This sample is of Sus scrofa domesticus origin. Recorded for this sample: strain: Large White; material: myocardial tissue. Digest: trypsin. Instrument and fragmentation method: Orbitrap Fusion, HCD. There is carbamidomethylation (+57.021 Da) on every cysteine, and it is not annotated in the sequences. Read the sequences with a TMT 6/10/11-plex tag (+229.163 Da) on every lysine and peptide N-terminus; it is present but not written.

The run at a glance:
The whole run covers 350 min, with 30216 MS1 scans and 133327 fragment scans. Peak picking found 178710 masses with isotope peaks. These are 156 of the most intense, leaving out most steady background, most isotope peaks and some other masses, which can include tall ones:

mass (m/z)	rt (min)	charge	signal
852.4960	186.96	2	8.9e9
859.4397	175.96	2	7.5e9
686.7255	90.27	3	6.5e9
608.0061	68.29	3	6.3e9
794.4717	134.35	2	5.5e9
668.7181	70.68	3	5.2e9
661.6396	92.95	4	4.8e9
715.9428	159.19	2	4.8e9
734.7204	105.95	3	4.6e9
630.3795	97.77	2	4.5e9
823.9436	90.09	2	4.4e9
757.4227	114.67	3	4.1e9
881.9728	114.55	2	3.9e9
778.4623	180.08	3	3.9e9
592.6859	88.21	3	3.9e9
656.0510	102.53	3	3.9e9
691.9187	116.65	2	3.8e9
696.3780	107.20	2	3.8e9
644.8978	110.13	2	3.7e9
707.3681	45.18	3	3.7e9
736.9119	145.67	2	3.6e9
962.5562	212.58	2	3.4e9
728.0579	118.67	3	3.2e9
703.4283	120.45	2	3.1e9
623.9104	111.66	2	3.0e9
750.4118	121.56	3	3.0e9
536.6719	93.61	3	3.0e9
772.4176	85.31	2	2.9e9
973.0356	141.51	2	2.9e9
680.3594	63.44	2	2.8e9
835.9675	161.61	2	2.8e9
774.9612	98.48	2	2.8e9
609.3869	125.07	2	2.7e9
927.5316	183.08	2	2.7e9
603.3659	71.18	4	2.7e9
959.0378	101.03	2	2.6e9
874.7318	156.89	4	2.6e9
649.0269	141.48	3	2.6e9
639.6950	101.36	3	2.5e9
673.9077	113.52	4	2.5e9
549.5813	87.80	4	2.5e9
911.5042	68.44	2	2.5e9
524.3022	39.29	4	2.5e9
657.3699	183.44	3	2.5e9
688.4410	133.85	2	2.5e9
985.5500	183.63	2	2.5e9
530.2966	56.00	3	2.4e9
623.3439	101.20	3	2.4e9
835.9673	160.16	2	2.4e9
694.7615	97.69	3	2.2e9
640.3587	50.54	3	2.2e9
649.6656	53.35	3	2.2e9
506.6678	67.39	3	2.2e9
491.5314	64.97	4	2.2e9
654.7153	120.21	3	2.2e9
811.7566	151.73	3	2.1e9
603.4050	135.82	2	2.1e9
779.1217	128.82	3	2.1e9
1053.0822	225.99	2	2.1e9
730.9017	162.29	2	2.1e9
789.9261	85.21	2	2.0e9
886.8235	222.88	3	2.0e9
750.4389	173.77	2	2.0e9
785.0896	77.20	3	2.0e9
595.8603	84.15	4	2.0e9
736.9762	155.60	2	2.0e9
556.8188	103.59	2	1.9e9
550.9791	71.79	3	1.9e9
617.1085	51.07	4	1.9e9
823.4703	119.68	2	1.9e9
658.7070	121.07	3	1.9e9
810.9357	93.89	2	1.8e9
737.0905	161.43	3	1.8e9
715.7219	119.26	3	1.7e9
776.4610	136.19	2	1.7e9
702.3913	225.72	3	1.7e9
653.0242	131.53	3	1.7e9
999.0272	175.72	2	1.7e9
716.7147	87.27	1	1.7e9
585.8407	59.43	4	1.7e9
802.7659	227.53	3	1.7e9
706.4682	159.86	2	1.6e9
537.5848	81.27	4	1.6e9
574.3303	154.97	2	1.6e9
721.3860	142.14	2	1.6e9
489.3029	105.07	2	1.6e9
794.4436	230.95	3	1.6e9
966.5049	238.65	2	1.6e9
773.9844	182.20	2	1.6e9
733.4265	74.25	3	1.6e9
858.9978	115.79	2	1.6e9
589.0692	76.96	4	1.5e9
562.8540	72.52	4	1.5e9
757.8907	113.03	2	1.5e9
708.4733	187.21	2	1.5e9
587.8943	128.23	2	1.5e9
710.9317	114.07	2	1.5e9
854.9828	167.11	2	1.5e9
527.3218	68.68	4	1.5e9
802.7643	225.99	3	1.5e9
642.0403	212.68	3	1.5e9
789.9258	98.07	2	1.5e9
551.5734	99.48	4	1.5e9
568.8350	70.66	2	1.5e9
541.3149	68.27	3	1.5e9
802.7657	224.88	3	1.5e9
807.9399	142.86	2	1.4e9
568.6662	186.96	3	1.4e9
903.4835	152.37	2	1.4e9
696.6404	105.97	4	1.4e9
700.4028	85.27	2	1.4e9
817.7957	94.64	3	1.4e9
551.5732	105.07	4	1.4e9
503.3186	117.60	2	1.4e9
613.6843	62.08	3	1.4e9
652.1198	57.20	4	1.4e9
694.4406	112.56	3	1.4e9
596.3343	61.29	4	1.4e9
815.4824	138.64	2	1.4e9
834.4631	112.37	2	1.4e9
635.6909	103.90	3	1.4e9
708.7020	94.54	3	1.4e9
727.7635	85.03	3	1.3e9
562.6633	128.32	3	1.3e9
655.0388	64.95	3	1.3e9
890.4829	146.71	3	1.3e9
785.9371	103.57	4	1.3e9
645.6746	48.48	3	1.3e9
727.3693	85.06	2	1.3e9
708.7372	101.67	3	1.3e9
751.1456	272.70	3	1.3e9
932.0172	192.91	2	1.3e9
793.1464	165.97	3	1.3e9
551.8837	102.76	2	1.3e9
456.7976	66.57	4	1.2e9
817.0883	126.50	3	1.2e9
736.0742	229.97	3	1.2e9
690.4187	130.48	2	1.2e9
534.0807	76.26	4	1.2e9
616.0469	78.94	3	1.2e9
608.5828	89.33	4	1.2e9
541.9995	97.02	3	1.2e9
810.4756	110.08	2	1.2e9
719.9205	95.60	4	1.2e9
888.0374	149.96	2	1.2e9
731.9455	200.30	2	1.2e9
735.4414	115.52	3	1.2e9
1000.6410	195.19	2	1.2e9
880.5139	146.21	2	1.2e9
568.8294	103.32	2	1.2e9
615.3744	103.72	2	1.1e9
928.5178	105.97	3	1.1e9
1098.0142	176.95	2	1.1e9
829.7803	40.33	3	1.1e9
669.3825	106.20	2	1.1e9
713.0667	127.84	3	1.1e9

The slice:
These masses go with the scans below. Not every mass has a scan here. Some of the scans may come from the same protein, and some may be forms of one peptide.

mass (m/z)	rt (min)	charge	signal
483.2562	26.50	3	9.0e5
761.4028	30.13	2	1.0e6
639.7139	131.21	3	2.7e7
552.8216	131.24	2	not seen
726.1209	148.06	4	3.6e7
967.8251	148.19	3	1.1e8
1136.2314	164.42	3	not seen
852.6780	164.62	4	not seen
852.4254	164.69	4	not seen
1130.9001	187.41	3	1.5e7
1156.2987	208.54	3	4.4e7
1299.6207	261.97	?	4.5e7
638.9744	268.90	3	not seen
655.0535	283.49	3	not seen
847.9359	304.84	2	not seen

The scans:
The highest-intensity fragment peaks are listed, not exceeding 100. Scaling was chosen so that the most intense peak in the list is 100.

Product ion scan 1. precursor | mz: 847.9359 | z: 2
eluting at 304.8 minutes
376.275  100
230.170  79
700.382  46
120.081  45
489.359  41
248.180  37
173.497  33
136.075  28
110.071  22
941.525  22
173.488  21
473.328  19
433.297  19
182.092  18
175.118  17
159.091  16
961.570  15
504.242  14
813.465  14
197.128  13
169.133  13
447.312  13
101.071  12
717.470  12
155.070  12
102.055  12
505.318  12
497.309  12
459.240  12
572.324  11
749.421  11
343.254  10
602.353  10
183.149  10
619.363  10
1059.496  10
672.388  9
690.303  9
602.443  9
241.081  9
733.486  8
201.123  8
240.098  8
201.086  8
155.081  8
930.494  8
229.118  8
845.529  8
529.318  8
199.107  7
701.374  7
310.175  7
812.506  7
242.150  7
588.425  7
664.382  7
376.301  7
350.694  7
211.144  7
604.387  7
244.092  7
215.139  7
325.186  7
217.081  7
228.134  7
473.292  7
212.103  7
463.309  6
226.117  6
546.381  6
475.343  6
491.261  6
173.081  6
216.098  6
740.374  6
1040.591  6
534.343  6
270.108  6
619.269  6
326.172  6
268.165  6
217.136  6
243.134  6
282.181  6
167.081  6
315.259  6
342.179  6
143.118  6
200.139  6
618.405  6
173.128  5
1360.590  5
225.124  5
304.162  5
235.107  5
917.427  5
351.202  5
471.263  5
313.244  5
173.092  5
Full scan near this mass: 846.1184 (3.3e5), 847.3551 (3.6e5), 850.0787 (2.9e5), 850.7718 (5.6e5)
Fragment ions: no ion series assigned
Candidates: not identified

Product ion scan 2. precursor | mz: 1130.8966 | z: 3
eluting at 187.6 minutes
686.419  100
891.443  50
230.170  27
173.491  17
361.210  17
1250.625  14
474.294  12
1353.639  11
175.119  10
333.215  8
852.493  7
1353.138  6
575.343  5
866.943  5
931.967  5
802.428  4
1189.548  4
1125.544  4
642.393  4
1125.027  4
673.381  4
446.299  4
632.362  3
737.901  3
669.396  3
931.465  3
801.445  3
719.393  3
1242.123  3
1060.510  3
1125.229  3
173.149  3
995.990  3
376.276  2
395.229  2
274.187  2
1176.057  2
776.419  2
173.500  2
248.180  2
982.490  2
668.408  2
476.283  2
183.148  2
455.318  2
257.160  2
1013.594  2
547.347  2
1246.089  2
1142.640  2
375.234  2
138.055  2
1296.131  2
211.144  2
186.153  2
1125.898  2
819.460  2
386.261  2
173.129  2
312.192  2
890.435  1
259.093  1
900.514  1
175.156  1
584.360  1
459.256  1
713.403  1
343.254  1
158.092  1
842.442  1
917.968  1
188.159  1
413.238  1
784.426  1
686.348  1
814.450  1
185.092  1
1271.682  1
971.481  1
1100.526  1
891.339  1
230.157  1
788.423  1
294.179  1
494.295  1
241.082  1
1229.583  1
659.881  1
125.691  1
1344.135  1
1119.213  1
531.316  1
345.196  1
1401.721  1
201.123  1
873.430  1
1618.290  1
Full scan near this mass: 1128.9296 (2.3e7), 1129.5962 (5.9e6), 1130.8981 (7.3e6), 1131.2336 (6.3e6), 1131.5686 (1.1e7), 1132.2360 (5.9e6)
Fragment ions: 175.119 -> y1 +R; 274.187 -> y2 +V; 375.234 -> y3 +T; 476.283 -> y4 +T; 686.419 -> y6 +PL; 801.445 -> y7 +D; 900.514 -> y8 +V; 1013.594 -> y9 +L; 1142.640 -> y10 +E; 1271.682 -> y11 +E; 1250.625 -> y19++; 361.210 -> b1 +M; 474.294 -> b2 +L; 575.343 -> b3 +T; 632.362 -> b4 +G; 719.393 -> b5 +S; 776.419 -> b6 +G; 891.443 -> b7 +D; 673.381 -> b9++ +PK; 737.901 -> b10++ +E; 802.428 -> b11++ +E; 866.943 -> b12++ +E; 931.465 -> b13++ +E; 995.990 -> b14++ +E; 1060.510 -> b15++ +E; 1125.027 -> b16++ +E; 1189.548 -> b17++ +E; 1246.089 -> b18++ +L; 1353.138 -> b20++ +VD; 158.092 -> y1-NH3; 257.160 -> y2-NH3; 459.256 -> y4-NH3; 668.408 -> y6-H2O; 669.396 -> y6-NH3; 784.426 -> y7-NH3; 1242.123 -> y19-NH3++; 873.430 -> b7-H2O; 1344.135 -> b20-H2O++; 333.215 -> a1; 446.299 -> a2; 547.347 -> a3; 1125.229 -> parent-NH3+++; 173.129 -> int(TV-CO); 183.148 -> int(PL-CO); 201.123 -> int(TV); 211.144 -> int(PL); 241.082 -> int(EE-H2O); 259.093 -> int(EE); 294.179 -> int(PLT-H2O); 312.192 -> int(PLT); 413.238 -> int(PLTT); 455.318 -> int(PK); 584.360 -> int(PKE); 713.403 -> int(PKEE); 842.442 -> int(PKEEE); 971.481 -> int(PKEEEE); 230.170 -> cleaved tag; 931.967 -> b13++ isotope; 1353.639 -> b20++ isotope
Candidates:
1. MLTGSGDPKEEEEEEEELVDPLTTVR (0.99)

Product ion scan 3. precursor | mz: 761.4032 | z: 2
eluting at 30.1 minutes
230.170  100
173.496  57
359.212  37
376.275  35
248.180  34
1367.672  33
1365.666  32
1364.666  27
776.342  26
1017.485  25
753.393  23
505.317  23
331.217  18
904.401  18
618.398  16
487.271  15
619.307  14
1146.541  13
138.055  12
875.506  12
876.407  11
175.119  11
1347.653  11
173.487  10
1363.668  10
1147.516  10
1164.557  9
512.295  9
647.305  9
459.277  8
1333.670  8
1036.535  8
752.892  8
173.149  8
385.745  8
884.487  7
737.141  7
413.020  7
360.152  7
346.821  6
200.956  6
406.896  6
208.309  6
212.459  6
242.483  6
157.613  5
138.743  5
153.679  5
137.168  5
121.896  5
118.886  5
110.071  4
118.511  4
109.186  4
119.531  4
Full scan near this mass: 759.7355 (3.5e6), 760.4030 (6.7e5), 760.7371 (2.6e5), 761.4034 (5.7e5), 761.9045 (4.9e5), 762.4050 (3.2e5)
Fragment ions: 376.275 -> y1 +K; 505.317 -> y2 +E; 618.398 -> y3 +I; 875.506 -> y5 +EQ; 359.212 -> b1 +E; 487.271 -> b2 +Q; 647.305 -> b3 +C; 776.342 -> b4 +E; 904.401 -> b5 +Q; 1017.485 -> b6 +I; 331.217 -> a1; 459.277 -> a2; 619.307 -> a3; 876.407 -> a5; 752.892 -> parent-NH3++; 230.170 -> cleaved tag
Candidates:
1. EQCEQIEK (0.99)

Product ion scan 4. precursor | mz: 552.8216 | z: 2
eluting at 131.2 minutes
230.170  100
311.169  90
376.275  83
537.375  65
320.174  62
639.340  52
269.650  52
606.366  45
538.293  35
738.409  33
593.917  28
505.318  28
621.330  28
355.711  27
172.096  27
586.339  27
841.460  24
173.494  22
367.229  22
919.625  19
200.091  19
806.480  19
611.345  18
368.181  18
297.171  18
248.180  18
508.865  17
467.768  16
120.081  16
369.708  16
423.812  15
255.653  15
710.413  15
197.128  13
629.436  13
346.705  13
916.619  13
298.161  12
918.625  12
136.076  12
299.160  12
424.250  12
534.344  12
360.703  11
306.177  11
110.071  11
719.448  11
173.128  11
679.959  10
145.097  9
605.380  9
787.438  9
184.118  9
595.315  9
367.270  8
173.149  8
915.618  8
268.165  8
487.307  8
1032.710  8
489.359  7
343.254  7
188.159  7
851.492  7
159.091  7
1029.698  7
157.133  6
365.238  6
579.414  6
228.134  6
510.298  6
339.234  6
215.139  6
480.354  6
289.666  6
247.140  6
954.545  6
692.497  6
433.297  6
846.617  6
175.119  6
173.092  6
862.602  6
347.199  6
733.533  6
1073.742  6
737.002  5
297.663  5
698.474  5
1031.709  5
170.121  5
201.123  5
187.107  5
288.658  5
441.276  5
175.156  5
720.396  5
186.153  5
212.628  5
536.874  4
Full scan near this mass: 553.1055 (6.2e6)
Fragment ions: no ion series assigned
Candidates: unassigned
Part of the spectrum fits: HGNTVLTALGGILKK (4+, m/z 553.11): 376.275 -> y1; 424.250 -> b2; 538.293 -> b3; 639.340 -> b4; 733.533 -> y2; 738.409 -> b5; 846.617 -> y3; 851.492 -> b6; 1073.742 -> y6

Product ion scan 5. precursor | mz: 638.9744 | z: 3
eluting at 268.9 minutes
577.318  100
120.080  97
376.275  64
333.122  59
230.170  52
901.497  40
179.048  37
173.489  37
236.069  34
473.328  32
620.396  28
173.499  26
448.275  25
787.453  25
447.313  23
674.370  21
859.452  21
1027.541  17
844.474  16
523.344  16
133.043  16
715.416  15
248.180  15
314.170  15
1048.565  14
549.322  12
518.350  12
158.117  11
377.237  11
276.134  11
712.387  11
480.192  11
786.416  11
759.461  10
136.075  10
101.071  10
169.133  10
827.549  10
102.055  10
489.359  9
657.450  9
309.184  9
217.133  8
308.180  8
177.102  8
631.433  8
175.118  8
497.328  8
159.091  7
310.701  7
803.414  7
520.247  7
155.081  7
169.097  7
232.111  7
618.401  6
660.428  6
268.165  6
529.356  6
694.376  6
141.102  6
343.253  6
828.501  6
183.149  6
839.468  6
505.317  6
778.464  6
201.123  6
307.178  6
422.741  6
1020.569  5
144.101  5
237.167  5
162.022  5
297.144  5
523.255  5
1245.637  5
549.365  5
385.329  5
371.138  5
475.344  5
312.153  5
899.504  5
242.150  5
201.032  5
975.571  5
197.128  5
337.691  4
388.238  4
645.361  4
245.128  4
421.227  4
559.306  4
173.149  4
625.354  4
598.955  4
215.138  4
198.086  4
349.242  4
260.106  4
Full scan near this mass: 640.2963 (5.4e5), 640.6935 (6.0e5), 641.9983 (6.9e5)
Fragment ions: 179.048 -> y1 +C; 236.069 -> y2 +G; 333.122 -> y3 +P; 480.192 -> y4 +F; 377.237 -> b1 +F; 448.275 -> b2 +A; 577.318 -> b3 +E; 674.370 -> b4 +P; 787.453 -> b5 +I; 844.474 -> b6 +G; 901.497 -> b7 +G; 1048.565 -> b8 +F; 559.306 -> b3-H2O; 349.242 -> a1; 549.322 -> a3; 759.461 -> a5; 1020.569 -> a8; 268.165 -> int(PIG); 101.071 -> Q immonium; 102.055 -> E immonium; 120.080 -> F immonium; 133.043 -> C(cam) immonium; 230.170 -> cleaved tag
Candidates:
1. FAEPIGGFQCVFPGC (0.99)

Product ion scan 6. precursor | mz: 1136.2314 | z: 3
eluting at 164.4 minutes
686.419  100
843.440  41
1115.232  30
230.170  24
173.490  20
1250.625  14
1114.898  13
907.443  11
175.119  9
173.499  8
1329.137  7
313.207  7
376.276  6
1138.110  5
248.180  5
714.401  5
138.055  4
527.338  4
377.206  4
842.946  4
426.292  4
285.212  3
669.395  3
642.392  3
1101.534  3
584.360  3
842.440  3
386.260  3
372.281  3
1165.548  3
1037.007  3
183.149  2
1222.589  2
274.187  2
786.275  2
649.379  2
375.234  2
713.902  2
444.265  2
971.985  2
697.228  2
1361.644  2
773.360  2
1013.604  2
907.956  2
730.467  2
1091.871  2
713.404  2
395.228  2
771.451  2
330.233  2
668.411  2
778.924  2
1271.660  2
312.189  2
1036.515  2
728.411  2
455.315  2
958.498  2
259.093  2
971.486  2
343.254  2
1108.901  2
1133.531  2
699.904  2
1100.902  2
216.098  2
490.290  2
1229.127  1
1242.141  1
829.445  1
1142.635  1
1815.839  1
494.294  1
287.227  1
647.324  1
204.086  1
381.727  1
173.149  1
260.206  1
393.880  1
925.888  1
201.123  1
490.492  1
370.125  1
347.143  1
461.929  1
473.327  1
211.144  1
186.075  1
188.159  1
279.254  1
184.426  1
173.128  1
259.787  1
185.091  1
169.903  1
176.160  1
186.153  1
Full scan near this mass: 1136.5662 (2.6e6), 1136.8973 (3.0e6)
Compared with scan 2, the neutral mass is about 16.00 Da heavier. Recurring here: that scan's y1, y2, y3, y6, y9, y10 and y19++. Moved by the same mass: scan 2's b1 to 377.206, b2 to 490.290, b7 to 907.443.
Fragment ions: 175.119 -> y1 +R; 274.187 -> y2 +V; 375.234 -> y3 +T; 686.419 -> y6 +PLT; 1013.604 -> y9 +LVD; 1142.635 -> y10 +E; 1250.625 -> y19++; 377.206 -> b1 +M(+15.99); 490.290 -> b2 +L; 907.443 -> b7; 668.411 -> y6-H2O; 669.395 -> y6-NH3; 426.292 -> b2-CH4SO; 527.338 -> b3-CH4SO; 584.360 -> b4-CH4SO; 728.411 -> b6-CH4SO; 843.440 -> b7-CH4SO; 1114.898 -> parent-CH4SO+++; 312.189 -> int(PLT); 713.404 -> int(PKEE); 842.440 -> int(PKEEE); 971.486 -> int(PKEEEE); 230.170 -> cleaved tag; 1115.232 -> parent-CH4SO+++ isotope
Candidates:
1. M(+15.99)LTGSGDPKEEEEEEEELVDPLTTVR (0.90)

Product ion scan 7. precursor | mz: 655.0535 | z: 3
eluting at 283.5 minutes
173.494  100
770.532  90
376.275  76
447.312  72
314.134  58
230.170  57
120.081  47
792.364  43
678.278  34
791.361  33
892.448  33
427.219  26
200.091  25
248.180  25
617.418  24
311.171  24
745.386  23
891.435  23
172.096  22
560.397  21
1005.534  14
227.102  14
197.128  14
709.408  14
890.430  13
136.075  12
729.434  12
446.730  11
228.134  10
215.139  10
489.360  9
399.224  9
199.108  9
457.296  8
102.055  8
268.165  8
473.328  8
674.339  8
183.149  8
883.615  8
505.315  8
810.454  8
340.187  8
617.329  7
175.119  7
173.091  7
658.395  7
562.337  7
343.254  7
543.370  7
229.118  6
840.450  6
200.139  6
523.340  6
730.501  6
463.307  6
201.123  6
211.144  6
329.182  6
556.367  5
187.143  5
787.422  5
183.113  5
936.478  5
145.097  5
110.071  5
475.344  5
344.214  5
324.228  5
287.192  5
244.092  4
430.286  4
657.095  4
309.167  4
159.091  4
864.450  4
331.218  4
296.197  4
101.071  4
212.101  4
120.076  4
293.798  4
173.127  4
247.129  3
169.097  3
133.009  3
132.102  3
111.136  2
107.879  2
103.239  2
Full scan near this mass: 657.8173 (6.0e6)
Fragment ions: 376.275 -> y1 +K; 447.312 -> y2 +A; 560.397 -> y3 +L; 617.418 -> y4 +G; 730.501 -> y5 +I; 344.214 -> b1 +N; 457.296 -> b2 +I; 617.329 -> b3 +C; 745.386 -> b4 +Q; 892.448 -> b5 +F; 1005.534 -> b6 +L; 430.286 -> y2-NH3; 543.370 -> y3-NH3; 399.224 -> int(VEIG); 101.071 -> Q immonium; 102.055 -> E immonium; 120.081 -> F immonium; 230.170 -> cleaved tag
Candidates:
1. NICQFLVEIGLAK (0.99)

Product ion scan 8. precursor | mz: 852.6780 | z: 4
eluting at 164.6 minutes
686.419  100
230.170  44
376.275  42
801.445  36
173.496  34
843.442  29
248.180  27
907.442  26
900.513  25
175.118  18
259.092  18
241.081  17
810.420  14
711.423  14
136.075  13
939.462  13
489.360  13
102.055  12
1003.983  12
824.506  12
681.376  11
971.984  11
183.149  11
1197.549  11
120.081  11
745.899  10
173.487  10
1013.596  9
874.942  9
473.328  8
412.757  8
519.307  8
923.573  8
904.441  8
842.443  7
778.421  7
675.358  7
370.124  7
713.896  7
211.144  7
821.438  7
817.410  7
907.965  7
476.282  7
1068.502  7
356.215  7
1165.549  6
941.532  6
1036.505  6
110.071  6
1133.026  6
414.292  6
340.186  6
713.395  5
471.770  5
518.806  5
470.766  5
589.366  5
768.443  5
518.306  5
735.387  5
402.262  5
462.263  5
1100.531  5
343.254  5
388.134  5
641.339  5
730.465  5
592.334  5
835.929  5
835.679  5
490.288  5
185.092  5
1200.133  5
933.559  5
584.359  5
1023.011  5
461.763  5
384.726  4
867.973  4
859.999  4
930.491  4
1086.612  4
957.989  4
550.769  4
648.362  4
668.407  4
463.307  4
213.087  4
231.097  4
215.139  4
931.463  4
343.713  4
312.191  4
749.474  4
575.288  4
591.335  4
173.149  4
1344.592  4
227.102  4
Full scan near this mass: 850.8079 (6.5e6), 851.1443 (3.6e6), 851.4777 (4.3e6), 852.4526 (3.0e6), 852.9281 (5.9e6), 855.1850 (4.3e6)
Fragment ions: 175.118 -> y1 +R; 476.282 -> y4 +TTV; 589.366 -> y5 +L; 686.419 -> y6 +P; 343.713 -> y6++; 801.445 -> y7 +D; 900.513 -> y8 +V; 1013.596 -> y9 +L; 490.288 -> b2 +M(+15.99)L; 591.335 -> b3 +T; 648.362 -> b4 +G; 735.387 -> b5 +S; 907.442 -> b7 +GD; 681.376 -> b9++ +PK; 745.899 -> b10++ +E; 810.420 -> b11++ +E; 874.942 -> b12++ +E; 939.462 -> b13++ +E; 1003.983 -> b14++ +E; 1068.502 -> b15++ +E; 1133.026 -> b16++ +E; 1197.549 -> b17++ +E; 668.407 -> y6-H2O; 584.359 -> b4-CH4SO; 843.442 -> b7-CH4SO; 312.191 -> int(PLT); 370.124 -> int(EEE-H2O); 388.134 -> int(EEE); 842.443 -> int(PKEEE); 102.055 -> E immonium; 230.170 -> cleaved tag; 592.334 -> b3 isotope
Candidates:
1. M(+15.99)LTGSGDPKEEEEEEEELVDPLTTVR with an M+1 precursor (0.99)

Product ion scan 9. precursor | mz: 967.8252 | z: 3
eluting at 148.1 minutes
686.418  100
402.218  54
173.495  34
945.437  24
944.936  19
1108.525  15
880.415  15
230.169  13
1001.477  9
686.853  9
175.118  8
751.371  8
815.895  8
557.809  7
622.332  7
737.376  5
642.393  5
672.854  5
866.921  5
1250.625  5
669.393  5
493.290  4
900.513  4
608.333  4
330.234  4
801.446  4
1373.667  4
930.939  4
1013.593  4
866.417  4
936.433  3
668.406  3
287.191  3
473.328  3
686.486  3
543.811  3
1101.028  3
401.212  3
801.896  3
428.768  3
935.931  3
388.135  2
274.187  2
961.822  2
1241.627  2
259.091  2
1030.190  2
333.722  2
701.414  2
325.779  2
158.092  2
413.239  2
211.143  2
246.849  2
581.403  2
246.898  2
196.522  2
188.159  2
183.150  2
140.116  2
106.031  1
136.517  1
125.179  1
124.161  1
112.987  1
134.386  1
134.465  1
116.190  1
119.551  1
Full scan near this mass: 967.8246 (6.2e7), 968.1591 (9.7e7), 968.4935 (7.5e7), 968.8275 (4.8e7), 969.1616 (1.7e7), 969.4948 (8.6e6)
Against scan 2, this peptide measures about 489.21 Da lighter. The peaks in common include that scan's y1, y2, y6, y7, y8, y9 and y19++. Moved by the same mass, divided by the ion's charge: that scan's b7 to 402.218 (b2 here), b9++ to 428.768 (b4++ here), b10++ to 493.290 (b5++ here), b11++ to 557.809 (b6++ here), b12++ to 622.332 (b7++ here).
Fragment ions: 175.118 -> y1 +R; 274.187 -> y2 +V; 686.418 -> y6; 801.446 -> y7 +D; 900.513 -> y8 +V; 1013.593 -> y9 +L; 1250.625 -> y19++; 287.191 -> b1 +G; 402.218 -> b2 +D; 428.768 -> b4++ +PK; 493.290 -> b5++ +E; 557.809 -> b6++ +E; 622.332 -> b7++ +E; 686.853 -> b8++ +E; 751.371 -> b9++ +E; 815.895 -> b10++ +E; 880.415 -> b11++ +E; 944.936 -> b12++ +E; 1001.477 -> b13++ +L; 1108.525 -> b15++ +VD; 158.092 -> y1-NH3; 668.406 -> y6-H2O; 669.393 -> y6-NH3; 1241.627 -> y19-H2O++; 935.931 -> b12-H2O++; 961.822 -> parent-H2O+++; 183.150 -> int(PL-CO); 211.143 -> int(PL); 259.091 -> int(EE); 388.135 -> int(EEE); 413.239 -> int(PLTT); 230.169 -> cleaved tag; 936.433 -> b12-H2O++ isotope; 945.437 -> b12++ isotope
Candidates:
1. GDPKEEEEEEEELVDPLTTVR (0.99)

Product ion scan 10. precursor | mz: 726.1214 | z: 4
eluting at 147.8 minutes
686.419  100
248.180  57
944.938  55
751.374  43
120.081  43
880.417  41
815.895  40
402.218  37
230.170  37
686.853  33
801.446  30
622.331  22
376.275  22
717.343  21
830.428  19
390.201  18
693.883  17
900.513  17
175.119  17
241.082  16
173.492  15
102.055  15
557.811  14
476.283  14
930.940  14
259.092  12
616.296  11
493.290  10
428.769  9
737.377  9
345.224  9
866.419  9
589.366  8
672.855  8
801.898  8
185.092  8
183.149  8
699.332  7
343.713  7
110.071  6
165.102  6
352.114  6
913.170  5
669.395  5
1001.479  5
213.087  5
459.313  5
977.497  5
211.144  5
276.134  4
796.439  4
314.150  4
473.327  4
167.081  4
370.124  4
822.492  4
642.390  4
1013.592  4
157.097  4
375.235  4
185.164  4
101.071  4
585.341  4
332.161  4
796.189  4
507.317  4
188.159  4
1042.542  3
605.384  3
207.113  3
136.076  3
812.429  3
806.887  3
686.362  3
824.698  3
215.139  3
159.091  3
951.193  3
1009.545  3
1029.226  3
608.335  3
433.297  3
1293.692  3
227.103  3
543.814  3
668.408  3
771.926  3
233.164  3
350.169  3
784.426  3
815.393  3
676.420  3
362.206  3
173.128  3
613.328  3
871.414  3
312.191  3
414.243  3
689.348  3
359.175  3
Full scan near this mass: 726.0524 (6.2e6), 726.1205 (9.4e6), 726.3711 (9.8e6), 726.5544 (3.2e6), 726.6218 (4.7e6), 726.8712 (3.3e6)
The same neutral mass as scan 9, in a different charge state and at about the same time. Recurring here: that scan's b11++, b12++, b13++, y1, y6, y7, y8 and y9.
Fragment ions: 175.119 -> y1 +R; 375.235 -> y3 +TV; 476.283 -> y4 +T; 589.366 -> y5 +L; 686.419 -> y6 +P; 343.713 -> y6++; 801.446 -> y7 +D; 900.513 -> y8 +V; 1013.592 -> y9 +L; 402.218 -> b2 +GD; 428.769 -> b4++ +PK; 493.290 -> b5++ +E; 557.811 -> b6++ +E; 622.331 -> b7++ +E; 686.853 -> b8++ +E; 751.374 -> b9++ +E; 815.895 -> b10++ +E; 880.417 -> b11++ +E; 944.938 -> b12++ +E; 1001.479 -> b13++ +L; 668.408 -> y6-H2O; 669.395 -> y6-NH3; 784.426 -> y7-NH3; 613.328 -> b7-H2O++; 806.887 -> b10-H2O++; 871.414 -> b11-H2O++; 183.149 -> int(PL-CO); 185.092 -> int(DP-CO); 211.144 -> int(PL); 213.087 -> int(DP); 215.139 -> int(LT); 241.082 -> int(EE-H2O); 259.092 -> int(EE); 312.191 -> int(PLT); 102.055 -> E immonium; 230.170 -> cleaved tag
Candidates:
1. GDPKEEEEEEEELVDPLTTVR (0.99)

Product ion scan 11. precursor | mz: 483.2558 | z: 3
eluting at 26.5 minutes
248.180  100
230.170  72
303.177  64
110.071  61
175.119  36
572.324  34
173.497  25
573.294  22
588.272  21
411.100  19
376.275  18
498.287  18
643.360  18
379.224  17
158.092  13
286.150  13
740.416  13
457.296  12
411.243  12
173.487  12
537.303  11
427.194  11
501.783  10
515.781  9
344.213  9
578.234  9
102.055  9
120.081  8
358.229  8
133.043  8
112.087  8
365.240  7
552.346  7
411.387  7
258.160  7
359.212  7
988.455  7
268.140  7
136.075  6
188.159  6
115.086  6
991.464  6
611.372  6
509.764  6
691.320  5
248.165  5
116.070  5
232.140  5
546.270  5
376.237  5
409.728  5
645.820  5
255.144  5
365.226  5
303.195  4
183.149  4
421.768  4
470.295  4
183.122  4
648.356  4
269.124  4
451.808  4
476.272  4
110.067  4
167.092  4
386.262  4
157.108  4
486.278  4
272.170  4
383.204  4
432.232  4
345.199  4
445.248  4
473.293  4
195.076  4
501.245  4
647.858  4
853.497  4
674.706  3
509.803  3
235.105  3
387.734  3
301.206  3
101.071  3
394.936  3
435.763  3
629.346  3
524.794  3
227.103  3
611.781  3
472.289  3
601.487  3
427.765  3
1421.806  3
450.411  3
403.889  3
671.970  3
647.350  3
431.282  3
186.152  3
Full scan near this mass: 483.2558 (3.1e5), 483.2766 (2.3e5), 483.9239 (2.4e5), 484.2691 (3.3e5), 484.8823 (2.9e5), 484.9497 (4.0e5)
Fragment ions: 175.119 -> y1 +R; 303.177 -> y2 +Q; 578.234 -> y4 +CD; 691.320 -> y5 +L; 359.212 -> b1 +E; 258.160 -> b2++ +R; 379.224 -> b4++ +LE; 435.763 -> b5++ +L; 515.781 -> b6++ +C; 573.294 -> b7++ +D; 157.108 -> y1-H2O; 158.092 -> y1-NH3; 286.150 -> y2-NH3; 498.287 -> b2-NH3; 611.372 -> b3-NH3; 740.416 -> b4-NH3; 853.497 -> b5-NH3; 101.071 -> Q immonium; 102.055 -> E immonium; 112.087 -> R-NH3 immonium; 133.043 -> C(cam) immonium; 230.170 -> cleaved tag
Candidates:
1. ERLELCDQR (0.99)

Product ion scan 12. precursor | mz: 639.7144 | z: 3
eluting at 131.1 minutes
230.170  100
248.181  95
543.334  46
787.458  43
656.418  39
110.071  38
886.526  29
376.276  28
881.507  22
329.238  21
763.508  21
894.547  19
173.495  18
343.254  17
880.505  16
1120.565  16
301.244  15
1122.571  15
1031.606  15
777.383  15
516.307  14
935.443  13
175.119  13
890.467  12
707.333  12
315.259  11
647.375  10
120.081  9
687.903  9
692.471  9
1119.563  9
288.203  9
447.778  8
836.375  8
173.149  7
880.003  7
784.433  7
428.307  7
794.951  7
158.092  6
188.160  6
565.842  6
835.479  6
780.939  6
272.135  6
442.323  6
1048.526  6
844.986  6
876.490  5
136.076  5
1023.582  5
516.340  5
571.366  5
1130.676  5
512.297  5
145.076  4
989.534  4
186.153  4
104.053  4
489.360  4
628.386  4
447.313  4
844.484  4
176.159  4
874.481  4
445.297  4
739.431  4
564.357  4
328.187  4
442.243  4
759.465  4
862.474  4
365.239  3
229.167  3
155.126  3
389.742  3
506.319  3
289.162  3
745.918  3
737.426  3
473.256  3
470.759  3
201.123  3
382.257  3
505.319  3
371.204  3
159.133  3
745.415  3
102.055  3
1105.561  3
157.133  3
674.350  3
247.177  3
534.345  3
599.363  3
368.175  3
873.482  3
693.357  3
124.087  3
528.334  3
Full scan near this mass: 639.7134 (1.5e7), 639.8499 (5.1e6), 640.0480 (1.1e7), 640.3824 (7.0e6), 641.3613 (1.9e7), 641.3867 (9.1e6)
Fragment ions: no ion series assigned
Candidates: unassigned

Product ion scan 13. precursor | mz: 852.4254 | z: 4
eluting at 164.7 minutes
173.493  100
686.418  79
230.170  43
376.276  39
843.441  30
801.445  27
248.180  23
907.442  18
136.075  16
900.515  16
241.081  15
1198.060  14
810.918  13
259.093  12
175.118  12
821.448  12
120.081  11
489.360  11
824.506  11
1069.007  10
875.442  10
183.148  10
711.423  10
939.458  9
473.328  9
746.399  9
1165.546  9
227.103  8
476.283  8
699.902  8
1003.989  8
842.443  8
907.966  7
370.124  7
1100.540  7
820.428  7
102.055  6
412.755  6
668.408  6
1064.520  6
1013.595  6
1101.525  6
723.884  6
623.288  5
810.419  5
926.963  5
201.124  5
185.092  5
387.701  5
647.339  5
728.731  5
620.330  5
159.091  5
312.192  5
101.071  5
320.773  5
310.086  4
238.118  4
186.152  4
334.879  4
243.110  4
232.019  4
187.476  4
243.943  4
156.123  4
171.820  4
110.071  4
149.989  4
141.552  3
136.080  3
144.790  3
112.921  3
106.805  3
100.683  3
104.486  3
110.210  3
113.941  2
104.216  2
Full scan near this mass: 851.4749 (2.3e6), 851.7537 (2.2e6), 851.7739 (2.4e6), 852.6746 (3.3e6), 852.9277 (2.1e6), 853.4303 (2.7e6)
The same neutral mass as scan 6, at another charge and at about the same time. Recurring here: scan 6's b7, y1, y6 and y9.
Fragment ions: 175.118 -> y1 +R; 476.283 -> y4 +TTV; 686.418 -> y6 +PL; 801.445 -> y7 +D; 900.515 -> y8 +V; 1013.595 -> y9 +L; 907.442 -> b7; 810.419 -> b11++; 939.458 -> b13++ +EE; 1003.989 -> b14++ +E; 668.408 -> y6-H2O; 843.441 -> b7-CH4SO; 312.192 -> int(PLT); 842.443 -> int(PKEEE); 102.055 -> E immonium; 230.170 -> cleaved tag
Candidates:
1. M(+15.99)LTGSGDPKEEEEEEEELVDPLTTVR (0.90)

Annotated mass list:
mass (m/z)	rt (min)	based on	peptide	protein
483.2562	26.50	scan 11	ERLELCDQR	UQCRH
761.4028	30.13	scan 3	EQCEQIEK	UQCRH
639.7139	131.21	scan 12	not assigned	-
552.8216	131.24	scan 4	not assigned	-
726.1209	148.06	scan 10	GDPKEEEEEEEELVDPLTTVR	UQCRH
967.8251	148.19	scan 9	GDPKEEEEEEEELVDPLTTVR	UQCRH
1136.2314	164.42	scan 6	M(+15.99)LTGSGDPKEEEEEEEELVDPLTTVR	UQCRH
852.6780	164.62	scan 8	M(+15.99)LTGSGDPKEEEEEEEELVDPLTTVR with an M+1 precursor	UQCRH
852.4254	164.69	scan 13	M(+15.99)LTGSGDPKEEEEEEEELVDPLTTVR	UQCRH
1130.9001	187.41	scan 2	MLTGSGDPKEEEEEEEELVDPLTTVR	UQCRH
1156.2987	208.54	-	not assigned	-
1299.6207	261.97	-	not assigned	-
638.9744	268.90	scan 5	FAEPIGGFQCVFPGC	protein phosphatase methylesterase-1 (A0A480ECQ6)
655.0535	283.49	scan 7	NICQFLVEIGLAK	EIF1
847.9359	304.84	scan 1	not assigned	-

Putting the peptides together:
- Scans 2, 3, 6, 8, 9, 10, 11 and 13: 4 peptides of Ubiquinol-cytochrome c reductase hinge protein (UQCRH, A0A4X1WAN4). These scans cover residues 9-42 and 48-56 of its 95 residues.